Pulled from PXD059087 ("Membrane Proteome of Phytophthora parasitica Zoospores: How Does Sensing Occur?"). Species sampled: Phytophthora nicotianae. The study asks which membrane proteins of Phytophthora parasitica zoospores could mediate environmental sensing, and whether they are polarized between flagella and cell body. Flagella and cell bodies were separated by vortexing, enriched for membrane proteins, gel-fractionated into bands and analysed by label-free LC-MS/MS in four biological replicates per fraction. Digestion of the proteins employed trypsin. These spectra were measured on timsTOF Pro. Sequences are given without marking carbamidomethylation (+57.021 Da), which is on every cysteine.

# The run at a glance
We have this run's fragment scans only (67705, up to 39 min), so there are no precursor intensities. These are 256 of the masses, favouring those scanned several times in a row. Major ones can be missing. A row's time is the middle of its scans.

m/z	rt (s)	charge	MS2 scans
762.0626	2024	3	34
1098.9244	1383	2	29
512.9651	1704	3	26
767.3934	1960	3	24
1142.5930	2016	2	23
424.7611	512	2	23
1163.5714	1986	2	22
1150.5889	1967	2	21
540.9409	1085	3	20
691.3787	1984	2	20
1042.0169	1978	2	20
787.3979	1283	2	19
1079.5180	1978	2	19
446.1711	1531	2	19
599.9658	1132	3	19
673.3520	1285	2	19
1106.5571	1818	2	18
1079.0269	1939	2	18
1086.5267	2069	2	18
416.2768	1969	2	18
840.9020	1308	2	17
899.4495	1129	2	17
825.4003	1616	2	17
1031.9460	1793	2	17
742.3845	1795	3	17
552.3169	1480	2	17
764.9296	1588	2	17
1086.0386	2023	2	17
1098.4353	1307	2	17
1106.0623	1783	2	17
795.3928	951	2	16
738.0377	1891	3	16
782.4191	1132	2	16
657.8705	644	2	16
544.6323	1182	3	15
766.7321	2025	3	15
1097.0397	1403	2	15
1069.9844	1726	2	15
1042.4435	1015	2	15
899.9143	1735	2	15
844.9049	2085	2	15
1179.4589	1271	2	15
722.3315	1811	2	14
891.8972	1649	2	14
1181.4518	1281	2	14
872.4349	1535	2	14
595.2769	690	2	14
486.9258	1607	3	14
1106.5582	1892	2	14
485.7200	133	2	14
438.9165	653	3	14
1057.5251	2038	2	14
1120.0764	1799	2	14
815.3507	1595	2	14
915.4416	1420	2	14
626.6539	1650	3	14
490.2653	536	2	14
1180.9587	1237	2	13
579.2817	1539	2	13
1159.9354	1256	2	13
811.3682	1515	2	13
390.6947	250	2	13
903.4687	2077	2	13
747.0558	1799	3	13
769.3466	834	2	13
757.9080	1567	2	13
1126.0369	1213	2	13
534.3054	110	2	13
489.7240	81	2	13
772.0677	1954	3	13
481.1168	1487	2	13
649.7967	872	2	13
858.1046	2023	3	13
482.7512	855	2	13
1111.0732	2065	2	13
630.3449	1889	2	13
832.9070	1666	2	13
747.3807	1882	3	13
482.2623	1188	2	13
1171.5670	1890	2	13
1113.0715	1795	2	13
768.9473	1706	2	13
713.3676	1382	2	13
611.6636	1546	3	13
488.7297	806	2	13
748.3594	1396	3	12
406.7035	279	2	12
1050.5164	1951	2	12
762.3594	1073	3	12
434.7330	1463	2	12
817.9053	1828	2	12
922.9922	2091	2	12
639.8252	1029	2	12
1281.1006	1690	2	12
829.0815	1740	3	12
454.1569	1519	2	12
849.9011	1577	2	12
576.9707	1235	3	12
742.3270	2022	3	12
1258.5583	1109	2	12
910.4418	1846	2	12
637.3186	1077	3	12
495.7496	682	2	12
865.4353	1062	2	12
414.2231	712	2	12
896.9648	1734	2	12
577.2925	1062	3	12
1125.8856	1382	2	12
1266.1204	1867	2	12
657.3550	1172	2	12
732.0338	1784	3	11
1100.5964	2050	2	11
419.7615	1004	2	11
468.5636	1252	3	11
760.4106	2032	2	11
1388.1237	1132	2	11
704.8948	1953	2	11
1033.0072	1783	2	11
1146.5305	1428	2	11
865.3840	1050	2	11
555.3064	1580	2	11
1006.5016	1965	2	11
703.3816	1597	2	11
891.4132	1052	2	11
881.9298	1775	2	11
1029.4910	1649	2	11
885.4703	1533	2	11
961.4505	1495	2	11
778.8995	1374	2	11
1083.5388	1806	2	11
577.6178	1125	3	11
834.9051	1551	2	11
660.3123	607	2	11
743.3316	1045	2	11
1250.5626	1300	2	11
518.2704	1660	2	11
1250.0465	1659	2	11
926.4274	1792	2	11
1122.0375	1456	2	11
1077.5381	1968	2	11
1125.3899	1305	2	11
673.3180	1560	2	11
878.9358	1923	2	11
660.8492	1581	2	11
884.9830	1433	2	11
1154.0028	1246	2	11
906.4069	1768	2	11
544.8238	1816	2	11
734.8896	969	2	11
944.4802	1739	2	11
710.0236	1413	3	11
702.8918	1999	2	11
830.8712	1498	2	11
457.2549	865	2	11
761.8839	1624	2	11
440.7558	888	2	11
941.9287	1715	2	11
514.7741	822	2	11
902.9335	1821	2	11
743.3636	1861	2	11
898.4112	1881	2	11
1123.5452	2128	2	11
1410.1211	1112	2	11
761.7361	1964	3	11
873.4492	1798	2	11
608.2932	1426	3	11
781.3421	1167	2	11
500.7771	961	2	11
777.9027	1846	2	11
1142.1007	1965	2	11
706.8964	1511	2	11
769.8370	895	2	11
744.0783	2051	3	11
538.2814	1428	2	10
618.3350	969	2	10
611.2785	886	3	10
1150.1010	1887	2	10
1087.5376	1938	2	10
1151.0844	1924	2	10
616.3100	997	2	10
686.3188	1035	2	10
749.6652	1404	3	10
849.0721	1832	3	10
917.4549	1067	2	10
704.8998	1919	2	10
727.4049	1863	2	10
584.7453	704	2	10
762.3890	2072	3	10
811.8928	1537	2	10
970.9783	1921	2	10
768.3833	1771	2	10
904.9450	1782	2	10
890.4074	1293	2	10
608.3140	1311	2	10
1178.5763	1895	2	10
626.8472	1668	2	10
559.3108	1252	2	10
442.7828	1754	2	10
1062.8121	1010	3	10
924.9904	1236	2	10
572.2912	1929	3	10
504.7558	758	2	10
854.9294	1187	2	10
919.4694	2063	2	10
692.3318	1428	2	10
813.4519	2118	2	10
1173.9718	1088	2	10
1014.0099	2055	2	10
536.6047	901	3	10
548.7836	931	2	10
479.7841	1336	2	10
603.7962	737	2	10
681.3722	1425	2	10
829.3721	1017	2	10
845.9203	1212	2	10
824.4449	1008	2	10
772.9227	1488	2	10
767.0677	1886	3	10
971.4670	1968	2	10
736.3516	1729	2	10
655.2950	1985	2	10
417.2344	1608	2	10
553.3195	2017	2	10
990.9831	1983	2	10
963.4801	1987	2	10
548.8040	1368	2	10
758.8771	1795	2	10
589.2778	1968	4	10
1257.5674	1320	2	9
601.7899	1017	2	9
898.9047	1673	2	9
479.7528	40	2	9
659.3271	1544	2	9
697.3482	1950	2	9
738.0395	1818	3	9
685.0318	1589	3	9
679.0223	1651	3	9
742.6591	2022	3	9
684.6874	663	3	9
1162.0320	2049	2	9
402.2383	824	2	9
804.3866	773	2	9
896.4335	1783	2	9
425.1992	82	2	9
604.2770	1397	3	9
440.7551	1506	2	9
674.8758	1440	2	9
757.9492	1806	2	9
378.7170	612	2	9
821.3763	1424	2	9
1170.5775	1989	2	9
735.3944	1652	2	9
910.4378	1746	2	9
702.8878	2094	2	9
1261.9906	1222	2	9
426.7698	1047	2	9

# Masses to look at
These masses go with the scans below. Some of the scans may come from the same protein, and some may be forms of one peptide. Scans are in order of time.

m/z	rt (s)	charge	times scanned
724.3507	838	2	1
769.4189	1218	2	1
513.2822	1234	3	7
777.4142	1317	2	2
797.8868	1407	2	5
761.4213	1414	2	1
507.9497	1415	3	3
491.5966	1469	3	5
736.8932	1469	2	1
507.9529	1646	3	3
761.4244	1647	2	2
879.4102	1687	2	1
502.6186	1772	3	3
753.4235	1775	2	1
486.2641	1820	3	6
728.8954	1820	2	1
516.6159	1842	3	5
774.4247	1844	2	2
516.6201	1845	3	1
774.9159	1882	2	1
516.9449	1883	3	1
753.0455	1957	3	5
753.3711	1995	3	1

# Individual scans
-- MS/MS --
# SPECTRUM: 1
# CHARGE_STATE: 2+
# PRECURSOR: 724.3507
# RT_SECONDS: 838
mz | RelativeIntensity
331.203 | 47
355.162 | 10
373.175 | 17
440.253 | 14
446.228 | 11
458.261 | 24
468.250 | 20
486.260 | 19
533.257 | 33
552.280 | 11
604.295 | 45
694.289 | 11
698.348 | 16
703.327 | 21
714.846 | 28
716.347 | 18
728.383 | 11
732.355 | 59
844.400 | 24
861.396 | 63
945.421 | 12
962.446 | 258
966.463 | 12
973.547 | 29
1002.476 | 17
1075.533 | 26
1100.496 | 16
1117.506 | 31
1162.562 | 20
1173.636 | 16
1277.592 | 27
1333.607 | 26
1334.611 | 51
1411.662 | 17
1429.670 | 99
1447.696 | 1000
What it could be:
1) IGDSITEQASDPSK - 99%
Peak labels:
mz,ion
331.203,y3
446.228,y4
533.257,y5
604.295,y6
732.355,y7
861.396,y8
962.446,y9
1075.533,y10
1162.562,y11
1277.592,y12
1334.611,y13
373.175,b4
486.260,b5
716.347,b7
844.400,b8
1002.476,b10
1117.506,b11
945.421,y9-NH3
355.162,b4-H2O
468.250,b5-H2O
698.348,b7-H2O
458.261,a5
1447.696,precursor

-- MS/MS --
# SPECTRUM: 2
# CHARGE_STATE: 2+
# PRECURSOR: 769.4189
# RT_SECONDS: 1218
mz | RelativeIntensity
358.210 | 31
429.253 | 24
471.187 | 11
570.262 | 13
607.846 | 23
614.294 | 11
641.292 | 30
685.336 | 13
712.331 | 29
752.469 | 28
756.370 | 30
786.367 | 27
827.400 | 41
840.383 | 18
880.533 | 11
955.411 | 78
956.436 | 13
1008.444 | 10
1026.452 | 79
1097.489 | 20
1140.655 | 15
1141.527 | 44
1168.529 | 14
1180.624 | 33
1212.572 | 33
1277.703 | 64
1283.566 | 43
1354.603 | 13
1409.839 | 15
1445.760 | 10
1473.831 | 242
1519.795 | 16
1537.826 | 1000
What it could be:
1) M[Oxidation]LHM[Oxidation]IQPLLAPGGK - 90%
Peak labels:
mz,ion
358.210,y4
429.253,y5
752.469,y8
880.533,y9
1140.655,y11
1277.703,y12
786.367,b6
1180.624,b10
1537.826,precursor

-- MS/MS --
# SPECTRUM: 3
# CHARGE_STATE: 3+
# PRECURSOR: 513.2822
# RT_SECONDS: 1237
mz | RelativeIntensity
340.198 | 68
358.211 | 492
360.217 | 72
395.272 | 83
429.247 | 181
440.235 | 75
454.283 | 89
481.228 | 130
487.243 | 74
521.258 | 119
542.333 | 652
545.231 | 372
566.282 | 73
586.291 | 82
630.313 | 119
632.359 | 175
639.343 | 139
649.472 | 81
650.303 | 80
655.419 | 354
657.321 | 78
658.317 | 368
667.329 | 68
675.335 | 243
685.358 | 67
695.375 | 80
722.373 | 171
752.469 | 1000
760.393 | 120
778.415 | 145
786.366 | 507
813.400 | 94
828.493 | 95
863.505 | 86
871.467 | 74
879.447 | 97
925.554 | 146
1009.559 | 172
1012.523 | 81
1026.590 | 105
The same neutral mass as scan 2, at another charge and at about the same time. Recurring here: scan 2's b6, y4, y5 and y8.
What it could be:
1) M[Oxidation]LHM[Oxidation]IQPLLAPGGK - 99%
Peak labels:
mz,ion
358.211,y4
429.247,y5
542.333,y6
655.419,y7
752.469,y8
545.231,b4
658.317,b5
786.366,b6
639.343,b11++
340.198,y4-H2O
863.505,y9-NH3
481.228,b4-CH4SO
722.373,b6-CH4SO
630.313,a5

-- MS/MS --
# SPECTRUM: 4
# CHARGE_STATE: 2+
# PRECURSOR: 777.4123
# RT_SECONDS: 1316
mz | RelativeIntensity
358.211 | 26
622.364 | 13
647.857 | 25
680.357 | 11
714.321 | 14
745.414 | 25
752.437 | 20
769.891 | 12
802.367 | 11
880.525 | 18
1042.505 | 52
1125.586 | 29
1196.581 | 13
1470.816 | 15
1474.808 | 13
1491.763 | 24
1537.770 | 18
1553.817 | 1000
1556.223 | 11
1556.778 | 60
What it could be:
1) M[Oxidation]LHM[Dioxidation]IQPLLAPGGK - 40%
Peak labels:
mz,ion
358.211,y4
880.525,y9
802.367,b6
1125.586,b9
745.414,precursor-CH4SO++
1553.817,precursor

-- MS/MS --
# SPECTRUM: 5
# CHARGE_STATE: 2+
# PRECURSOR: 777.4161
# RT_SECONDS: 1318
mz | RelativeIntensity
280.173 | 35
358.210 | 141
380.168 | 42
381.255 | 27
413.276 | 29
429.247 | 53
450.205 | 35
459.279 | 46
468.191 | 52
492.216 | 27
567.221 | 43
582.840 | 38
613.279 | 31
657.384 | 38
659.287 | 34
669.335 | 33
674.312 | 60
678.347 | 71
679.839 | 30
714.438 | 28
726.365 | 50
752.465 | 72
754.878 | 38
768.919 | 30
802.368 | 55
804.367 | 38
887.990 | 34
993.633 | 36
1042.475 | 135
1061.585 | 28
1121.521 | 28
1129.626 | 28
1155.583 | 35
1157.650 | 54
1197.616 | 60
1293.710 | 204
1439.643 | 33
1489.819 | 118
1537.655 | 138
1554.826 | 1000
What it could be:
1) M[Oxidation]LHM[Dioxidation]IQPLLAPGGK - 40%
Peak labels:
mz,ion
358.210,y4
429.247,y5
752.465,y8
1293.710,y12
674.312,b5
802.368,b6
450.205,b7++
380.168,b3-H2O
1061.585,b9-CH4SO

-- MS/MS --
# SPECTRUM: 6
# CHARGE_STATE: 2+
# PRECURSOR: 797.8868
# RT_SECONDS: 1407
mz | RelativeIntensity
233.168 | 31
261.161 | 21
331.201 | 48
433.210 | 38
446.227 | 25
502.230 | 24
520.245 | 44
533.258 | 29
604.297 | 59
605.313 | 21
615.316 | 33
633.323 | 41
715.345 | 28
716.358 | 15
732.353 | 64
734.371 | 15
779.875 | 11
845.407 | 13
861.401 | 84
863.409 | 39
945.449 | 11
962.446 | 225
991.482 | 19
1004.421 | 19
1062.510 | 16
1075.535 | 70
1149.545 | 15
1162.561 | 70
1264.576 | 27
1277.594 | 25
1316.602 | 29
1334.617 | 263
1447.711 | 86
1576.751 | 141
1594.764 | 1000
Compared with scan 1, the neutral mass is about 147.07 Da heavier. Shared peaks include that scan's y6, y7, y8, y9, y10, y11, y12 and y13. Shifted by that mass: that scan's b4 to 520.245 (b5 here), b5 to 633.323 (b6 here), b7 to 863.409 (b8 here), b8 to 991.482 (b9 here), b10 to 1149.545 (b11 here).
What it could be:
1) FIGDSITEQASDPSK - 99%
Peak labels:
mz,ion
331.201,y3
446.227,y4
533.258,y5
604.297,y6
732.353,y7
861.401,y8
962.446,y9
1075.535,y10
1162.561,y11
1277.594,y12
1334.617,y13
1447.711,y14
261.161,b2
433.210,b4
520.245,b5
633.323,b6
734.371,b7
863.409,b8
991.482,b9
1062.510,b10
1149.545,b11
1264.576,b12
1316.602,y13-H2O
715.345,y14-H2O++
502.230,b5-H2O
615.316,b6-H2O
716.358,b7-H2O
845.407,b8-H2O
233.168,a2
1594.764,precursor

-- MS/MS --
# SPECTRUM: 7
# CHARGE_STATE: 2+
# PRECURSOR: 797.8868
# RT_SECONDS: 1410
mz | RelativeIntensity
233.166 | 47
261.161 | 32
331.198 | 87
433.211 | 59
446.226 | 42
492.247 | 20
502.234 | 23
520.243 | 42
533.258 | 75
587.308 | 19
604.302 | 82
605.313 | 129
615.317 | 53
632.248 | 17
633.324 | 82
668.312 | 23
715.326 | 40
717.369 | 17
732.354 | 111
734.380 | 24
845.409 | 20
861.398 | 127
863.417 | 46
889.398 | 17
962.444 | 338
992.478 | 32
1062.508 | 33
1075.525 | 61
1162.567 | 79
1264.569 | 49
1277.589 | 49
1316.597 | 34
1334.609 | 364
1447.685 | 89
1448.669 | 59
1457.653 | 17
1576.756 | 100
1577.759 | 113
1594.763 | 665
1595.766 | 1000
Same precursor as scan 6 and at about the same time. Recurring here: scan 6's y7, y8, y9, y10, y11, y12, y13 and y14.
What it could be:
1) FIGDSITEQASDPSK - 99%
Peak labels:
mz,ion
331.198,y3
446.226,y4
533.258,y5
604.302,y6
732.354,y7
861.398,y8
962.444,y9
1075.525,y10
1162.567,y11
1277.589,y12
1334.609,y13
1447.685,y14
261.161,b2
433.211,b4
520.243,b5
633.324,b6
734.380,b7
863.417,b8
1062.508,b10
1264.569,b12
1448.669,b14
715.326,y7-NH3
1316.597,y13-H2O
502.234,b5-H2O
615.317,b6-H2O
845.409,b8-H2O
233.166,a2
492.247,a5
1594.763,precursor
1595.766,precursor M+1

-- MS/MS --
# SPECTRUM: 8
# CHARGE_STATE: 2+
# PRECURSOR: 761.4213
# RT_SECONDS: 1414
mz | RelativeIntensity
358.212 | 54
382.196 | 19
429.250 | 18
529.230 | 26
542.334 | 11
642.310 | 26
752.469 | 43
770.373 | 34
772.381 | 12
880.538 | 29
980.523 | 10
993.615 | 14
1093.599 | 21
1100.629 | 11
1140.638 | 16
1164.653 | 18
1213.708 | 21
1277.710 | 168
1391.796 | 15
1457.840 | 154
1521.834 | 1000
Relative to scan 2, the neutral mass is about 16.00 Da lighter. The peaks in common include that scan's y4, y5, y8, y9, y11 and y12. Shifted by that mass: that scan's b6 to 770.373, b10 to 1164.653.
What it could be:
1) MLHM[Oxidation]IQPLLAPGGK - 99%
Peak labels:
mz,ion
358.212,y4
429.250,y5
542.334,y6
752.469,y8
880.538,y9
993.615,y10
1140.638,y11
1277.710,y12
382.196,b3
529.230,b4
642.310,b5
770.373,b6
980.523,b8
1093.599,b9
1164.653,b10
1213.708,y12-CH4SO
1521.834,precursor

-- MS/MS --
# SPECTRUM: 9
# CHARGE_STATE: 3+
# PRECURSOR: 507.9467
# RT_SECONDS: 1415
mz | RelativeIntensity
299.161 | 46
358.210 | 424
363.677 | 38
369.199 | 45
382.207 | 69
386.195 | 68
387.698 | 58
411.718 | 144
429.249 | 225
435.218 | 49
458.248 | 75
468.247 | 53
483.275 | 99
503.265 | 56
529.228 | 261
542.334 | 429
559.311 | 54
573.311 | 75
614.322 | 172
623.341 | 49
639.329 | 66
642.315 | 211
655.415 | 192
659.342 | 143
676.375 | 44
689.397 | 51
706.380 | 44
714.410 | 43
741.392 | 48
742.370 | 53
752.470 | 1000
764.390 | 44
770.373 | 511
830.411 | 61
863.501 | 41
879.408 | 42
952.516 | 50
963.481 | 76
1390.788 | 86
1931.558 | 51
Same neutral mass as scan 8, in a different charge state and at about the same time. Recurring here: that scan's b4, b5, b6, y4, y5, y6 and y8.
What it could be:
1) MLHM[Oxidation]IQPLLAPGGK - 70%
2) M[Oxidation]LHMIQPLLAPGGK - 25%
The site of the modification is ambiguous.
Peak labels (first sequence):
mz,ion
358.210,y4
429.249,y5
542.334,y6
655.415,y7
752.470,y8
1390.788,y13
529.228,b4
642.315,b5
770.373,b6
863.501,y9-NH3
963.481,b8-NH3
614.322,a5

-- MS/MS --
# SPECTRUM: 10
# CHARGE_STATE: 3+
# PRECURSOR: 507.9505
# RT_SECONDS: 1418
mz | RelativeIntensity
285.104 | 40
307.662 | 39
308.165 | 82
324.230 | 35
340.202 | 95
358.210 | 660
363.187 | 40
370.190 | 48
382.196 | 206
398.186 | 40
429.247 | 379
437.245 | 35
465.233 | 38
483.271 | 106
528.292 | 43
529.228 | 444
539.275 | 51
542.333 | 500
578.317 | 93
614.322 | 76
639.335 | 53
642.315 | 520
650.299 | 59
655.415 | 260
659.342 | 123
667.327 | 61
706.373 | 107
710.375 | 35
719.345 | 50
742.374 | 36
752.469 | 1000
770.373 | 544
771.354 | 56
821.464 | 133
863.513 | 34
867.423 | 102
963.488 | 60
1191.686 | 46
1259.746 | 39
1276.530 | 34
Same neutral mass as scan 8, at another charge and at about the same time. Shared peaks include that scan's b3, b4, b5, b6, y4, y5, y6 and y8.
What it could be:
1) MLHM[Oxidation]IQPLLAPGGK - 65%
2) M[Oxidation]LHMIQPLLAPGGK - 35%
The site of the modification is ambiguous.
Peak labels (first sequence):
mz,ion
358.210,y4
429.247,y5
542.333,y6
655.415,y7
752.469,y8
382.196,b3
529.228,b4
642.315,b5
770.373,b6
867.423,b7
340.202,y4-H2O
465.233,b4-CH4SO
578.317,b5-CH4SO
706.373,b6-CH4SO
963.488,b8-NH3
614.322,a5
742.374,a6
285.104,internal HM[Oxidation]
324.230,internal PLL
398.186,internal LHM[Oxidation]

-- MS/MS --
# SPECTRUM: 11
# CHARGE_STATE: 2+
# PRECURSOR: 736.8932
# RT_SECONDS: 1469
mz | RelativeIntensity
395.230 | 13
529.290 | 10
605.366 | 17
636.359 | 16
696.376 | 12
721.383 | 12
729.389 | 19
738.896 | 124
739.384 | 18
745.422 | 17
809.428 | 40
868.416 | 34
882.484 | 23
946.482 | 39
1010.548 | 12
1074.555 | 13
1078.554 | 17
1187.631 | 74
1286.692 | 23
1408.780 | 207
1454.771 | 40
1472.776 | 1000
What it could be:
1) WVLQHGM[Oxidation]PIFTK - 99%
Peak labels:
mz,ion
395.230,y3
605.366,y5
809.428,y7
946.482,y8
1074.555,y9
1187.631,y10
1286.692,y11
721.383,b6
868.416,b7
1078.554,b9
745.422,y7-CH4SO
882.484,y8-CH4SO
1010.548,y9-CH4SO
1472.776,precursor

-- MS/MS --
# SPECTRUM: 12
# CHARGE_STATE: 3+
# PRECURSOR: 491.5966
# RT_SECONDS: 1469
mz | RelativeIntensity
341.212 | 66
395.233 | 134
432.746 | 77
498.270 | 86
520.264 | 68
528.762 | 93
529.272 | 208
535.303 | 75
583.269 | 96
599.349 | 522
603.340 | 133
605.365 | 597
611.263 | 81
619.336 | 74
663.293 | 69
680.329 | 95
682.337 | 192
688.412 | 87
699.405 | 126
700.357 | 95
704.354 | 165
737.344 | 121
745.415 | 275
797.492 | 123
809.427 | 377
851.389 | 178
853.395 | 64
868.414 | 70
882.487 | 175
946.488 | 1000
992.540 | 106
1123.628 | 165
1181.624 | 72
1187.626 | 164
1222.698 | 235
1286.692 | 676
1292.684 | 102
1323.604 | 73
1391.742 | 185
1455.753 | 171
The same neutral mass as scan 11, in a different charge state and at about the same time. Recurring here: that scan's b7, y3, y5, y7, y8, y10 and y11.
What it could be:
1) WVLQHGM[Oxidation]PIFTK - 99%
Peak labels:
mz,ion
395.233,y3
605.365,y5
809.427,y7
946.488,y8
1187.626,y10
1286.692,y11
868.414,b7
882.487,y8-CH4SO
528.762,y9-H2O++
1123.628,y10-CH4SO
1222.698,y11-CH4SO
704.354,b6-NH3
851.389,b7-NH3

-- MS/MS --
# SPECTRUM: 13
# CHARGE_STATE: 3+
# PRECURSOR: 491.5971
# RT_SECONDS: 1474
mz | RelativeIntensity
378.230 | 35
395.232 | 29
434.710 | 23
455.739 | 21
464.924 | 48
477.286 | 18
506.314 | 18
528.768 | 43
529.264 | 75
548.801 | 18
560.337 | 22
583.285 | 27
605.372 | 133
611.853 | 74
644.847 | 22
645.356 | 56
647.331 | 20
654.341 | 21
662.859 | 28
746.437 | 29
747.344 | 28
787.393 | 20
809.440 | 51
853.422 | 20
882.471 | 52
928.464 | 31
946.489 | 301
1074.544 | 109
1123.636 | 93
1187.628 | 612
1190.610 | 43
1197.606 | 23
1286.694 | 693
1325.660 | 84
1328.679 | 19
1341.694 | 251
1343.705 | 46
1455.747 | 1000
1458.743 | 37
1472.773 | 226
The same precursor as scan 12 and at about the same time. Recurring here: that scan's y3, y5, y8, y10 and y11.
What it could be:
1) WVLQHGM[Oxidation]PIFTK - 99%
Peak labels:
mz,ion
395.232,y3
605.372,y5
946.489,y8
1074.544,y9
1187.628,y10
1286.694,y11
434.710,b7++
928.464,y8-H2O
528.768,y9-H2O++
529.264,y9-NH3++
1123.636,y10-CH4SO
647.331,b5-NH3
1472.773,precursor

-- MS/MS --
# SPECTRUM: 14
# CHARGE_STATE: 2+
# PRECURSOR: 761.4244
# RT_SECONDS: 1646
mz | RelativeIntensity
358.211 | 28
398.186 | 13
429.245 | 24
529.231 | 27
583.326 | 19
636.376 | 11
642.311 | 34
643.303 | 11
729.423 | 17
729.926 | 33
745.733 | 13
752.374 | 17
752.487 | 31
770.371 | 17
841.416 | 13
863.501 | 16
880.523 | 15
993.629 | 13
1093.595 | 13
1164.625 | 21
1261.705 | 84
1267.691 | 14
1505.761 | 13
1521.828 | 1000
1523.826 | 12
Same precursor as scan 8, but 4 min later. A modification may sit on another residue here, which would move the fragments between the two sites. Shared peaks include that scan's b4, b5, b6, b9, y4, y5 and y9.
What it could be:
1) M[Oxidation]LHMIQPLLAPGGK - 99%
Peak labels:
mz,ion
358.211,y4
429.245,y5
880.523,y9
1261.705,y12
398.186,b3
529.231,b4
642.311,b5
770.371,b6
1093.595,b9
1164.625,b10
863.501,y9-NH3
729.423,precursor-CH4SO++
1521.828,precursor

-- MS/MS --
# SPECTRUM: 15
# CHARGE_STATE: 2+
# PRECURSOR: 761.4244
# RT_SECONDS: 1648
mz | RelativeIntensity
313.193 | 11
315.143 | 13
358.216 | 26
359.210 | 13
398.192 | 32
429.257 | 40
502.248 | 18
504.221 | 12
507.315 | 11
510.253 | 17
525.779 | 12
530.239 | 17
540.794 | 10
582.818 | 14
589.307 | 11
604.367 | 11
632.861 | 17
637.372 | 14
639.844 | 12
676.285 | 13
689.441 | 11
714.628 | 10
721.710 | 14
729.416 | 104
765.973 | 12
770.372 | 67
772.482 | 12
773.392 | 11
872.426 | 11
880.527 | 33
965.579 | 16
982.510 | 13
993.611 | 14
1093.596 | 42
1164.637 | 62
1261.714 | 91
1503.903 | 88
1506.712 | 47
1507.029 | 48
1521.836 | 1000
Same precursor as scan 14 and at about the same time. Shared peaks include that scan's b3, b6, b9, b10, y9 and y12.
What it could be:
1) M[Oxidation]LHMIQPLLAPGGK - 98%
Peak labels:
mz,ion
880.527,y9
993.611,y10
1261.714,y12
398.192,b3
770.372,b6
1093.596,b9
1164.637,b10
582.818,b10++
1521.836,precursor

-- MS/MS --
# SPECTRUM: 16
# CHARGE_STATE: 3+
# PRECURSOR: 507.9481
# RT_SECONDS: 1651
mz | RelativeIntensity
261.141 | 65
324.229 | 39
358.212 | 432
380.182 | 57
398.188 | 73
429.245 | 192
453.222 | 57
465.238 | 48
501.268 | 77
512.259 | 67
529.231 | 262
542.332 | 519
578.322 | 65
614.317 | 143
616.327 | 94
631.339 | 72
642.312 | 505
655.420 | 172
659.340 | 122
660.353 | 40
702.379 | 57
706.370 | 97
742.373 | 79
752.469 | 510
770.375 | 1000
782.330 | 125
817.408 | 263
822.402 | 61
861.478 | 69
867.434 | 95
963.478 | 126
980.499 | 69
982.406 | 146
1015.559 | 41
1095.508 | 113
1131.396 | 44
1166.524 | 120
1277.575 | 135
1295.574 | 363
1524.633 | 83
Same neutral mass as scan 8, at another charge, but 4 min later. A modification may sit on another residue here, which would move the fragments between the two sites. Recurring here: scan 8's b4, b5, b6, y4, y5, y6 and y8.
What it could be:
1) M[Oxidation]LHMIQPLLAPGGK - 90%
2) MLHM[Oxidation]IQPLLAPGGK - 5%
The site of the modification is ambiguous.
Peak labels (first sequence):
mz,ion
358.212,y4
429.245,y5
542.332,y6
655.420,y7
752.469,y8
398.188,b3
529.231,b4
642.312,b5
770.375,b6
867.434,b7
980.499,b8
631.339,b11++
380.182,b3-H2O
706.370,b6-CH4SO
963.478,b8-NH3
614.317,a5
742.373,a6
324.229,internal PLL

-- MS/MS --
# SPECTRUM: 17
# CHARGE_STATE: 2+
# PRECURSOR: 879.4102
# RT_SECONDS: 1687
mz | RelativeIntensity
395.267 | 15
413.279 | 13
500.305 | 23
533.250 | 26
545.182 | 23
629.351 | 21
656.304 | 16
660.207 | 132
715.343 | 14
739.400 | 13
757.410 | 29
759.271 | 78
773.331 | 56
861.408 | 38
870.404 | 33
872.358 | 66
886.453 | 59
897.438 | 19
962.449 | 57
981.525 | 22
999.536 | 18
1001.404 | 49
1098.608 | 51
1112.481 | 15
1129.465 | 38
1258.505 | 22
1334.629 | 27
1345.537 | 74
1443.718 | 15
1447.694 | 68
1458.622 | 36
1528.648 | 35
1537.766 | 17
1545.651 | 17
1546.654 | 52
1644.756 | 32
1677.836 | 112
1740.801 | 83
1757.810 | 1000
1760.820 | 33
Relative to scan 6, this peptide measures about 163.05 Da heavier. The peaks in common include scan 6's y5, y8, y9, y13 and y14. Shifted by that mass: scan 6's b7 to 897.438 (b8 here).
What it could be:
1) YFIGDSITEQASDPSK - 75%
Peak labels:
mz,ion
533.250,y5
861.408,y8
962.449,y9
1334.629,y13
1447.694,y14
897.438,b8
715.343,y14-H2O++
870.404,precursor-H2O++

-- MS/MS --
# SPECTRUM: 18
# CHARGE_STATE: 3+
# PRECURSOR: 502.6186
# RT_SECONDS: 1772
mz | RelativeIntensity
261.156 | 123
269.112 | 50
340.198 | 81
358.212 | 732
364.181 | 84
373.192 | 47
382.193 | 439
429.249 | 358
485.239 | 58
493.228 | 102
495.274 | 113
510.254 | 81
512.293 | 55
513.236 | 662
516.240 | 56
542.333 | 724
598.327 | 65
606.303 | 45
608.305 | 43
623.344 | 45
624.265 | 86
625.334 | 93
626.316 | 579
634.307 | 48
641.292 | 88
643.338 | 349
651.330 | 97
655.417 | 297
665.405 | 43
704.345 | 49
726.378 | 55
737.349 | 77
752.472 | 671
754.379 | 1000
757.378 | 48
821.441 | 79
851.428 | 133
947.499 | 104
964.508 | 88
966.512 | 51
Relative to scan 16, the neutral mass is about 15.99 Da lighter. The peaks in common include that scan's y4, y5, y6, y7 and y8. Moved by the same mass: that scan's b3 to 382.193, b4 to 513.236, b5 to 626.316, b6 to 754.379, b7 to 851.428.
What it could be:
1) MLHMIQPLLAPGGK - 99%
Peak labels:
mz,ion
261.156,y3
358.212,y4
429.249,y5
542.333,y6
655.417,y7
752.472,y8
382.193,b3
513.236,b4
626.316,b5
754.379,b6
851.428,b7
964.508,b8
623.344,b11++
340.198,y4-H2O
364.181,b3-H2O
608.305,b5-H2O
737.349,b6-NH3
947.499,b8-NH3
643.338,b12-NH3++
485.239,a4
598.327,a5
726.378,a6
373.192,internal MIQ
495.274,internal LHMI
510.254,internal HMIQ

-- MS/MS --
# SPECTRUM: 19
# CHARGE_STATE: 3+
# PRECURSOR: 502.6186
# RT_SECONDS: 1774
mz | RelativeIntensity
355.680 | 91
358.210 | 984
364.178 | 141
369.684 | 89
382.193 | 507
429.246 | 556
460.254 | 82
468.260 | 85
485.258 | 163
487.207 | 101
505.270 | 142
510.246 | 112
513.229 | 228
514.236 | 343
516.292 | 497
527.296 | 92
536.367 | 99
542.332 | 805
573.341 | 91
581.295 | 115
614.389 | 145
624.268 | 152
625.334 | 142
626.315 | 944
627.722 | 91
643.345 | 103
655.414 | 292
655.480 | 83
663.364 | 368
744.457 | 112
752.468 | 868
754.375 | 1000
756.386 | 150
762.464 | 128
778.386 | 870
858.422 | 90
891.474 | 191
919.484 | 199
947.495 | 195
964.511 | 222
Same precursor as scan 18 and at about the same time. Recurring here: that scan's b5, b6, b8, y4, y5, y6, y7 and y8.
What it could be:
1) MLHMIQPLLAPGGK - 99%
Peak labels:
mz,ion
358.210,y4
429.246,y5
542.332,y6
655.414,y7
752.468,y8
382.193,b3
513.229,b4
626.315,b5
754.375,b6
964.511,b8
364.178,b3-H2O
643.345,b12-NH3++
510.246,internal HMIQ

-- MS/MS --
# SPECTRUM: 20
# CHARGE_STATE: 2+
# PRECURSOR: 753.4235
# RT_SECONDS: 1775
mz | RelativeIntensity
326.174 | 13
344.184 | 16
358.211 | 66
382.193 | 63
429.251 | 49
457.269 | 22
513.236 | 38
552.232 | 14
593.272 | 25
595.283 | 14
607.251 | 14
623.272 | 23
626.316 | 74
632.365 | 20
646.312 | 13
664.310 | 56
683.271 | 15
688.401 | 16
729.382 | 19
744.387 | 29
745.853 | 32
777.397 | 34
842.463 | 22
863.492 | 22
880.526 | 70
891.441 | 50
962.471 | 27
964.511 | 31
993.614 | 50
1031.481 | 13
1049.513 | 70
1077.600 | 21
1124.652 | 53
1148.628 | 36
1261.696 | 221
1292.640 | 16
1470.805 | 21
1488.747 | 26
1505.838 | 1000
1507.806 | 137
Same neutral mass as scan 18, in a different charge state and at about the same time. The peaks in common include that scan's b3, b4, b5, b8, y4 and y5.
What it could be:
1) MLHMIQPLLAPGGK - 99%
Peak labels:
mz,ion
358.211,y4
429.251,y5
880.526,y9
993.614,y10
1124.652,y11
1261.696,y12
382.193,b3
513.236,b4
626.316,b5
964.511,b8
1077.600,b9
1148.628,b10
863.492,y9-NH3
1505.838,precursor

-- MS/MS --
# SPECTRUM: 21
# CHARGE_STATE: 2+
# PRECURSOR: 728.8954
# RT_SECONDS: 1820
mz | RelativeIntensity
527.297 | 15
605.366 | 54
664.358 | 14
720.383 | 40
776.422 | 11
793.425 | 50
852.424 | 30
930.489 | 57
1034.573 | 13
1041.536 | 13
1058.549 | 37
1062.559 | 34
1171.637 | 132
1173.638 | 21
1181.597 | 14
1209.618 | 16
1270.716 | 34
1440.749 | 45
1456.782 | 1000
Compared with scan 12, this peptide measures about 15.99 Da lighter. The peaks in common include that scan's y5. Moved by the same mass: that scan's b7 to 852.424, y7 to 793.425, y8 to 930.489, y10 to 1171.637, y11 to 1270.716.
What it could be:
1) WVLQHGMPIFTK - 99%
Peak labels:
mz,ion
605.366,y5
793.425,y7
930.489,y8
1058.549,y9
1171.637,y10
1270.716,y11
527.297,b4
664.358,b5
852.424,b7
1062.559,b9
1209.618,b10
1041.536,y9-NH3
720.383,precursor-NH3++
1456.782,precursor

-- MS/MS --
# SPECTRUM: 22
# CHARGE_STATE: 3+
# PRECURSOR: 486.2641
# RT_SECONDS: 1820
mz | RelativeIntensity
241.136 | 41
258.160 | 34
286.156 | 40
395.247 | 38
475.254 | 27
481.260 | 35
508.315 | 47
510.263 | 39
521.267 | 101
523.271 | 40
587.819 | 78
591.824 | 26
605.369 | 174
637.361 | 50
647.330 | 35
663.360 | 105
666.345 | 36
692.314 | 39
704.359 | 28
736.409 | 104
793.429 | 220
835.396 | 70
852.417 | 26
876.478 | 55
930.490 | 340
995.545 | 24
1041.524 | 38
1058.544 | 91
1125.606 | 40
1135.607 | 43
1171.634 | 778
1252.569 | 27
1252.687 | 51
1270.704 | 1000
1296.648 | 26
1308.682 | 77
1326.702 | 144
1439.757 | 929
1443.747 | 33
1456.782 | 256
The same neutral mass as scan 21, in a different charge state and at about the same time. Recurring here: scan 21's b7, y5, y7, y8, y9, y10 and y11.
What it could be:
1) WVLQHGMPIFTK - 99%
Peak labels:
mz,ion
508.315,y4
605.369,y5
736.409,y6
793.429,y7
930.490,y8
1058.544,y9
1171.634,y10
1270.704,y11
286.156,b2
852.417,b7
1041.524,y9-NH3
521.267,y9-NH3++
1252.687,y11-H2O
647.330,b5-NH3
704.359,b6-NH3
835.396,b7-NH3
523.271,b9-NH3++
258.160,a2
1456.782,precursor

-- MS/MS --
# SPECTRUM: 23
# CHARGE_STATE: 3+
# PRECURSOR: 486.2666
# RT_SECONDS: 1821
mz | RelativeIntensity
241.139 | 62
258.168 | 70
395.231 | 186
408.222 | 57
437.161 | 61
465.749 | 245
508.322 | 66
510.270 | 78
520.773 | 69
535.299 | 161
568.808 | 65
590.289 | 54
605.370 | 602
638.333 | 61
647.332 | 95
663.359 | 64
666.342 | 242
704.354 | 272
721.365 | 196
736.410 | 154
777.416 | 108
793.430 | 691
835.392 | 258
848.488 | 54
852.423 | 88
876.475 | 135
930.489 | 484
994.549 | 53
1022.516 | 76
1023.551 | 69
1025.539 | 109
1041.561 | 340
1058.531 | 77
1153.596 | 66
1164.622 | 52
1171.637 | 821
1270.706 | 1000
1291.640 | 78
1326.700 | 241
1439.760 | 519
Same neutral mass as scan 21, at another charge and at about the same time. The peaks in common include scan 21's b7, y5, y7, y8, y10 and y11.
What it could be:
1) WVLQHGMPIFTK - 99%
Peak labels:
mz,ion
395.231,y3
508.322,y4
605.370,y5
736.410,y6
793.430,y7
930.489,y8
465.749,y8++
1171.637,y10
1270.706,y11
852.423,b7
520.773,y9-H2O++
510.270,b4-NH3
647.332,b5-NH3
704.354,b6-NH3
835.392,b7-NH3

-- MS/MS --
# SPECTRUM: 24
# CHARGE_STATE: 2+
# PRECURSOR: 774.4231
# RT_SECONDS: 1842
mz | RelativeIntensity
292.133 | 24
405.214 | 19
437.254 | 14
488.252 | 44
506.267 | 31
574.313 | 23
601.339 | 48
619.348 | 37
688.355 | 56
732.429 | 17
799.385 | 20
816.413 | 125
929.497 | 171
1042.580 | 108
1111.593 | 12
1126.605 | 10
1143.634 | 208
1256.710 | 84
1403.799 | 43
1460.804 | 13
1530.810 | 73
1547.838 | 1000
What it could be:
1) SGFITLLQNHYVR - 99%
Peak labels:
mz,ion
437.254,y3
574.313,y4
688.355,y5
816.413,y6
929.497,y7
1042.580,y8
1143.634,y9
1256.710,y10
1403.799,y11
1460.804,y12
292.133,b3
405.214,b4
506.267,b5
619.348,b6
732.429,b7
1111.593,b10
799.385,y6-NH3
1126.605,y9-NH3
488.252,b5-H2O
601.339,b6-H2O
1547.838,precursor

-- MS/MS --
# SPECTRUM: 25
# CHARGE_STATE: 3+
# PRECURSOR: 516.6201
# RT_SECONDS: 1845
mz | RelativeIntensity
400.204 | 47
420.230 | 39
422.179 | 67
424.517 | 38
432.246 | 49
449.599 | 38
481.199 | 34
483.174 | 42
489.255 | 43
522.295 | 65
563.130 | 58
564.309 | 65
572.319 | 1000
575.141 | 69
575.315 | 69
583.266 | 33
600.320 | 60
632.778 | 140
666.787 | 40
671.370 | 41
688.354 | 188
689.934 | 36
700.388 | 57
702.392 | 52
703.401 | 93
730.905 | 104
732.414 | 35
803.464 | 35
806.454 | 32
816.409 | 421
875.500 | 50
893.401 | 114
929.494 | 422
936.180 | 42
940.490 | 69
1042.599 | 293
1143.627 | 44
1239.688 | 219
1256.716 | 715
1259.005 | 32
Same neutral mass as scan 24, at another charge and at about the same time. Recurring here: scan 24's y5, y6, y7, y9 and y10.
What it could be:
1) SGFITLLQNHYVR - 99%
Peak labels:
mz,ion
688.354,y5
816.409,y6
929.494,y7
1143.627,y9
572.319,y9++
1256.716,y10
702.392,y11++
730.905,y12++
420.230,y3-NH3
1239.688,y10-NH3

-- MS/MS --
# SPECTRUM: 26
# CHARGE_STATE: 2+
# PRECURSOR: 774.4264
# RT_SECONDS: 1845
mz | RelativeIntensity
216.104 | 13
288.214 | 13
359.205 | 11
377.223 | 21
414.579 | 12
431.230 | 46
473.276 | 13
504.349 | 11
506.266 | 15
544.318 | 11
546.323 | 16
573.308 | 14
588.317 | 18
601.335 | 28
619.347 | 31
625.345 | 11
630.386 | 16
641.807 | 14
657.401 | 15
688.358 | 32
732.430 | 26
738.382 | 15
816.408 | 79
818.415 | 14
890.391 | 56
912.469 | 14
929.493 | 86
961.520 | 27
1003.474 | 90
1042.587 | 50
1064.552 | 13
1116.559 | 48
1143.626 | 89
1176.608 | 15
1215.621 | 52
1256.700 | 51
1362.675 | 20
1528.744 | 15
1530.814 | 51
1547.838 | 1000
Same neutral mass as scan 25, in a different charge state and at about the same time. Recurring here: scan 25's y5, y6, y7, y9 and y10.
What it could be:
1) SGFITLLQNHYVR - 99%
Peak labels:
mz,ion
688.358,y5
816.408,y6
929.493,y7
1042.587,y8
1143.626,y9
1256.700,y10
506.266,b5
619.347,b6
732.430,b7
912.469,y7-NH3
601.335,b6-H2O
1547.838,precursor

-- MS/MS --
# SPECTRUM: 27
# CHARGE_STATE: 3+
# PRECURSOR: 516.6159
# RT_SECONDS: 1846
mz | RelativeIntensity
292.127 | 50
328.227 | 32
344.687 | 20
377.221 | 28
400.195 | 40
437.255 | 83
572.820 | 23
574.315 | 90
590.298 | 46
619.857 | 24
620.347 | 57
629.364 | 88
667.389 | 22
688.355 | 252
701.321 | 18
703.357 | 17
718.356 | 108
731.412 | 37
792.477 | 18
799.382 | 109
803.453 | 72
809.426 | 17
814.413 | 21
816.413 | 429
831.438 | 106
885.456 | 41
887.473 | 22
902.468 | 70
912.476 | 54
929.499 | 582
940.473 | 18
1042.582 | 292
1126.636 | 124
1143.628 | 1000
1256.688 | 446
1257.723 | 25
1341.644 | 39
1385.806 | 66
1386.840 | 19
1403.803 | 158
The same neutral mass as scan 24, in a different charge state and at about the same time. The peaks in common include that scan's y4, y5, y6, y7, y8, y9, y10 and y11.
What it could be:
1) SGFITLLQNHYVR - 99%
Peak labels:
mz,ion
437.255,y3
574.315,y4
688.355,y5
816.413,y6
929.499,y7
1042.582,y8
1143.628,y9
1256.688,y10
1403.803,y11
292.127,b3
799.382,y6-NH3
400.195,y6-NH3++
912.476,y7-NH3
619.857,y10-H2O++
620.347,y10-NH3++
328.227,internal ITL

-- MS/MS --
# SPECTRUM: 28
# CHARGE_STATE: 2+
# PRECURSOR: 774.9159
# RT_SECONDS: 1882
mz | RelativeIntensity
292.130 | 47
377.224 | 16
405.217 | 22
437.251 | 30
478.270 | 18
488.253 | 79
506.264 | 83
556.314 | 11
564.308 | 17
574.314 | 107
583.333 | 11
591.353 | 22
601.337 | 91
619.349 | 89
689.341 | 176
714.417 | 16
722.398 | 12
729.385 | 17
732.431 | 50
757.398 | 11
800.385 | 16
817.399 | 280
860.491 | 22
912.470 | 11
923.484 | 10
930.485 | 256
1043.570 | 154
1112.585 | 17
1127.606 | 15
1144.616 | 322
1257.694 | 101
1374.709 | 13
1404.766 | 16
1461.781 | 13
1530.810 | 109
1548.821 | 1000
Compared with scan 25, this peptide measures about 0.98 Da heavier. Shifted by that mass: that scan's y5 to 689.341, y6 to 817.399, y7 to 930.485, y9 to 1144.616, y10 to 1257.694.
What it could be:
1) SGFITLLQN[Deamidated]HYVR - 99%
Peak labels:
mz,ion
437.251,y3
574.314,y4
689.341,y5
817.399,y6
930.485,y7
1043.570,y8
1144.616,y9
1257.694,y10
1404.766,y11
1461.781,y12
292.130,b3
405.217,b4
506.264,b5
619.349,b6
732.431,b7
860.491,b8
1112.585,b10
1374.709,b12
722.398,y12-H2O++
488.253,b5-H2O
601.337,b6-H2O
714.417,b7-H2O
478.270,a5
591.353,a6
1548.821,precursor

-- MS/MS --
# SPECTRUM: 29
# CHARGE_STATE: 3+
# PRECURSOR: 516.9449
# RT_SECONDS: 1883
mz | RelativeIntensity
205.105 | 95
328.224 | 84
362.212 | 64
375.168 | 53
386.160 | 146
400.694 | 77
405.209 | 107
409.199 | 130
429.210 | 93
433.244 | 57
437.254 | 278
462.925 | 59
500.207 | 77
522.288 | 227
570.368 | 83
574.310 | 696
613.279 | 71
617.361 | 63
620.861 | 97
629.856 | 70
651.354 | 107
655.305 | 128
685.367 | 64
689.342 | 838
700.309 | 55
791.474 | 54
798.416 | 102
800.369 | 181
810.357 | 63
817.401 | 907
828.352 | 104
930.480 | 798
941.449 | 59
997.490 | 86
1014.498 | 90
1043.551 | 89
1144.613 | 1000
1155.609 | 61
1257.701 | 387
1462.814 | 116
The same neutral mass as scan 28, in a different charge state and at about the same time. Shared peaks include that scan's y3, y4, y5, y6, y7, y8, y9 and y10.
What it could be:
1) SGFITLLQN[Deamidated]HYVR - 98%
Peak labels:
mz,ion
437.254,y3
574.310,y4
689.342,y5
817.401,y6
409.199,y6++
930.480,y7
1043.551,y8
522.288,y8++
1144.613,y9
1257.701,y10
405.209,b4
800.369,y6-NH3
400.694,y6-NH3++
328.224,internal ITL

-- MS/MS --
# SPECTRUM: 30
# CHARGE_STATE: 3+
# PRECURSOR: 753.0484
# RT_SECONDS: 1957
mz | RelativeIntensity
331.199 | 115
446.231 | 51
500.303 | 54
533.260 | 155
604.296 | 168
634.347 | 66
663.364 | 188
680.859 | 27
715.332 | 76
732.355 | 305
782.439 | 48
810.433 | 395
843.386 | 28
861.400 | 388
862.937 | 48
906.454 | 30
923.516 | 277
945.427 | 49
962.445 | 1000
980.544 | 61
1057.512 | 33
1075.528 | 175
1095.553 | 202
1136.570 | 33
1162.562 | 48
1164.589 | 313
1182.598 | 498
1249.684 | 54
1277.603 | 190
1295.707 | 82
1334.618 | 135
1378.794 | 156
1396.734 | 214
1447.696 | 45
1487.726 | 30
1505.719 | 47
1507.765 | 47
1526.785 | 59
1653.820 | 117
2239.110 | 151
Relative to scan 6, the neutral mass is about 662.36 Da heavier. Shared peaks include that scan's y7, y8, y9, y10, y11, y12, y13 and y14. Moved by the same mass: that scan's b2 to 923.516 (b7 here), b4 to 1095.553 (b9 here), b5 to 1182.598 (b10 here), b7 to 1396.734 (b12 here), b9 to 1653.820 (b14 here).
What it could be:
1) RPVFYFIGDSITEQASDPSK - 99%
Peak labels:
mz,ion
331.199,y3
446.231,y4
533.260,y5
604.296,y6
732.355,y7
861.400,y8
962.445,y9
1075.528,y10
1162.562,y11
1277.603,y12
1334.618,y13
1447.696,y14
500.303,b4
663.364,b5
810.433,b6
923.516,b7
980.544,b8
1095.553,b9
1182.598,b10
1396.734,b12
1653.820,b14
862.937,b15++
906.454,b16++
715.332,y7-NH3
843.386,y8-H2O
945.427,y9-NH3
1057.512,y10-H2O
1164.589,b10-H2O
1507.765,b13-H2O
782.439,a6

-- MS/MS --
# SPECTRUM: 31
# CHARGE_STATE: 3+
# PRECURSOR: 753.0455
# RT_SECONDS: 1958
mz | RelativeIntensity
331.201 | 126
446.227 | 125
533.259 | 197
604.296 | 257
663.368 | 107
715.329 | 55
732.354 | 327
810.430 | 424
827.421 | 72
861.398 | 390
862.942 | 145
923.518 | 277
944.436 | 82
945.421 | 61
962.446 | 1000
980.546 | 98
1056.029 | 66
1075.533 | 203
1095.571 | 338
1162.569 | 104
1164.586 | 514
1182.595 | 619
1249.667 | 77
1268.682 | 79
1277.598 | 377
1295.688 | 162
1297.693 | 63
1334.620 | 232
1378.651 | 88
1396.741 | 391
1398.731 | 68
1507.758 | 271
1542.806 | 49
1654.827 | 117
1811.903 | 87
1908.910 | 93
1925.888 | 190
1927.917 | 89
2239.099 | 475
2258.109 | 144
Same precursor as scan 30 and at about the same time. Shared peaks include scan 30's y6, y7, y8, y9, y10, y11, y12 and y13.
What it could be:
1) RPVFYFIGDSITEQASDPSK - 99%
Peak labels:
mz,ion
331.201,y3
446.227,y4
533.259,y5
604.296,y6
732.354,y7
861.398,y8
962.446,y9
1075.533,y10
1162.569,y11
1277.598,y12
1334.620,y13
663.368,b5
810.430,b6
923.518,b7
980.546,b8
1095.571,b9
1182.595,b10
1295.688,b11
1396.741,b12
827.421,b14++
862.942,b15++
1811.903,b16
1056.029,b19++
715.329,y7-NH3
944.436,y9-H2O
945.421,y9-NH3
1164.586,b10-H2O
1507.758,b13-H2O
1908.910,b17-H2O

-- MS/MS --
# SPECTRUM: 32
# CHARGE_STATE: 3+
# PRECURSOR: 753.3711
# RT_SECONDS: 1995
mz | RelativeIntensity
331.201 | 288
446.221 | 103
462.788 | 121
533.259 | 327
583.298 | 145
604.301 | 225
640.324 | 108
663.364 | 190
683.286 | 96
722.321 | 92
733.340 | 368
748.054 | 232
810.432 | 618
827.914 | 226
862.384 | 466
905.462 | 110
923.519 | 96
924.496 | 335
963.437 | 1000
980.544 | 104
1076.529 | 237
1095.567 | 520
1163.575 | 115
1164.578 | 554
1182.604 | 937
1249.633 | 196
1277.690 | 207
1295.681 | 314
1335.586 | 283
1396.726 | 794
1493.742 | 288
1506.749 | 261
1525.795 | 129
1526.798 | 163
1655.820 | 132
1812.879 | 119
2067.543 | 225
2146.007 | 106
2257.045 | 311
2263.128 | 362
Relative to scan 30, this peptide measures about 0.97 Da heavier. Shared peaks include that scan's b8, b9, b10, b12, y3, y4, y5 and y6. Moved by the same mass: that scan's y7 to 733.340, y8 to 862.384, y13 to 1335.586.
What it could be:
1) RPVFYFIGDSITEQ[Deamidated]ASDPSK - 99%
Peak labels:
mz,ion
331.201,y3
446.221,y4
533.259,y5
604.301,y6
733.340,y7
862.384,y8
963.437,y9
1076.529,y10
1335.586,y13
663.364,b5
810.432,b6
923.519,b7
980.544,b8
1095.567,b9
1182.604,b10
1295.681,b11
1396.726,b12
1525.795,b13
827.914,b14++
1812.879,b16
1164.578,b10-H2O
583.298,b10-NH3++
1277.690,b11-H2O
1526.798,b13 M+1

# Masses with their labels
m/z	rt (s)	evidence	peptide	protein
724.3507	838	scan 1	IGDSITEQASDPSK	Isoamyl acetate-hydrolyzing esterase 1 (W2MNL8)
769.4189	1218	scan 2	M[Oxidation]LHM[Oxidation]IQPLLAPGGK	Isoamyl acetate-hydrolyzing esterase 1 (W2MNL8)
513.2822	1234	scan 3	M[Oxidation]LHM[Oxidation]IQPLLAPGGK	Isoamyl acetate-hydrolyzing esterase 1 (W2MNL8)
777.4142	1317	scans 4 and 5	M[Oxidation]LHM[Dioxidation]IQPLLAPGGK (only a guess)	Isoamyl acetate-hydrolyzing esterase 1 (W2MNL8), if the peptide is right
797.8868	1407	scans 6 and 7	FIGDSITEQASDPSK	Isoamyl acetate-hydrolyzing esterase 1 (W2MNL8)
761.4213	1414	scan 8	MLHM[Oxidation]IQPLLAPGGK	Isoamyl acetate-hydrolyzing esterase 1 (W2MNL8)
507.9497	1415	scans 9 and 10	MLHM[Oxidation]IQPLLAPGGK (site uncertain)	Isoamyl acetate-hydrolyzing esterase 1 (W2MNL8)
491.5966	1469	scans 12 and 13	WVLQHGM[Oxidation]PIFTK	Isoamyl acetate-hydrolyzing esterase 1 (W2MNL8)
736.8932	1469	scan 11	WVLQHGM[Oxidation]PIFTK	Isoamyl acetate-hydrolyzing esterase 1 (W2MNL8)
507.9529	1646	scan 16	M[Oxidation]LHMIQPLLAPGGK (site uncertain)	Isoamyl acetate-hydrolyzing esterase 1 (W2MNL8)
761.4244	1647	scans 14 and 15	M[Oxidation]LHMIQPLLAPGGK	Isoamyl acetate-hydrolyzing esterase 1 (W2MNL8)
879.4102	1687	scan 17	YFIGDSITEQASDPSK (uncertain)	Isoamyl acetate-hydrolyzing esterase 1 (W2MNL8), if the peptide is right
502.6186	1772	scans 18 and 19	MLHMIQPLLAPGGK	Isoamyl acetate-hydrolyzing esterase 1 (W2MNL8)
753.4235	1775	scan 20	MLHMIQPLLAPGGK	Isoamyl acetate-hydrolyzing esterase 1 (W2MNL8)
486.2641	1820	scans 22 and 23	WVLQHGMPIFTK	Isoamyl acetate-hydrolyzing esterase 1 (W2MNL8)
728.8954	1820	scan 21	WVLQHGMPIFTK	Isoamyl acetate-hydrolyzing esterase 1 (W2MNL8)
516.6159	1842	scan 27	SGFITLLQNHYVR	Isoamyl acetate-hydrolyzing esterase 1 (W2MNL8)
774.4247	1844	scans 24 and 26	SGFITLLQNHYVR	Isoamyl acetate-hydrolyzing esterase 1 (W2MNL8)
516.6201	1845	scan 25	SGFITLLQNHYVR	Isoamyl acetate-hydrolyzing esterase 1 (W2MNL8)
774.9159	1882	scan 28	SGFITLLQN[Deamidated]HYVR	Isoamyl acetate-hydrolyzing esterase 1 (W2MNL8)
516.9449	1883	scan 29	SGFITLLQN[Deamidated]HYVR	Isoamyl acetate-hydrolyzing esterase 1 (W2MNL8)
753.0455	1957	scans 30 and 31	RPVFYFIGDSITEQASDPSK	Isoamyl acetate-hydrolyzing esterase 1 (W2MNL8)
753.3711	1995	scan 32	RPVFYFIGDSITEQ[Deamidated]ASDPSK	Isoamyl acetate-hydrolyzing esterase 1 (W2MNL8)

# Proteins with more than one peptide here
- Scans 1, 2, 3, 6, 7, 8, 9, 10, 11, 12, 13, 14, 15, 16, 18, 19, 20, 21, 22, 23, 24, 25, 26, 27, 28, 29, 30, 31 and 32: 6 peptides of Isoamyl acetate-hydrolyzing esterase 1 (AM587_10006427, W2MNL8). These scans cover residues 10-42, 58-69 and 112-125 of its 244 residues. Scans 4, 5 and 17 may belong here too.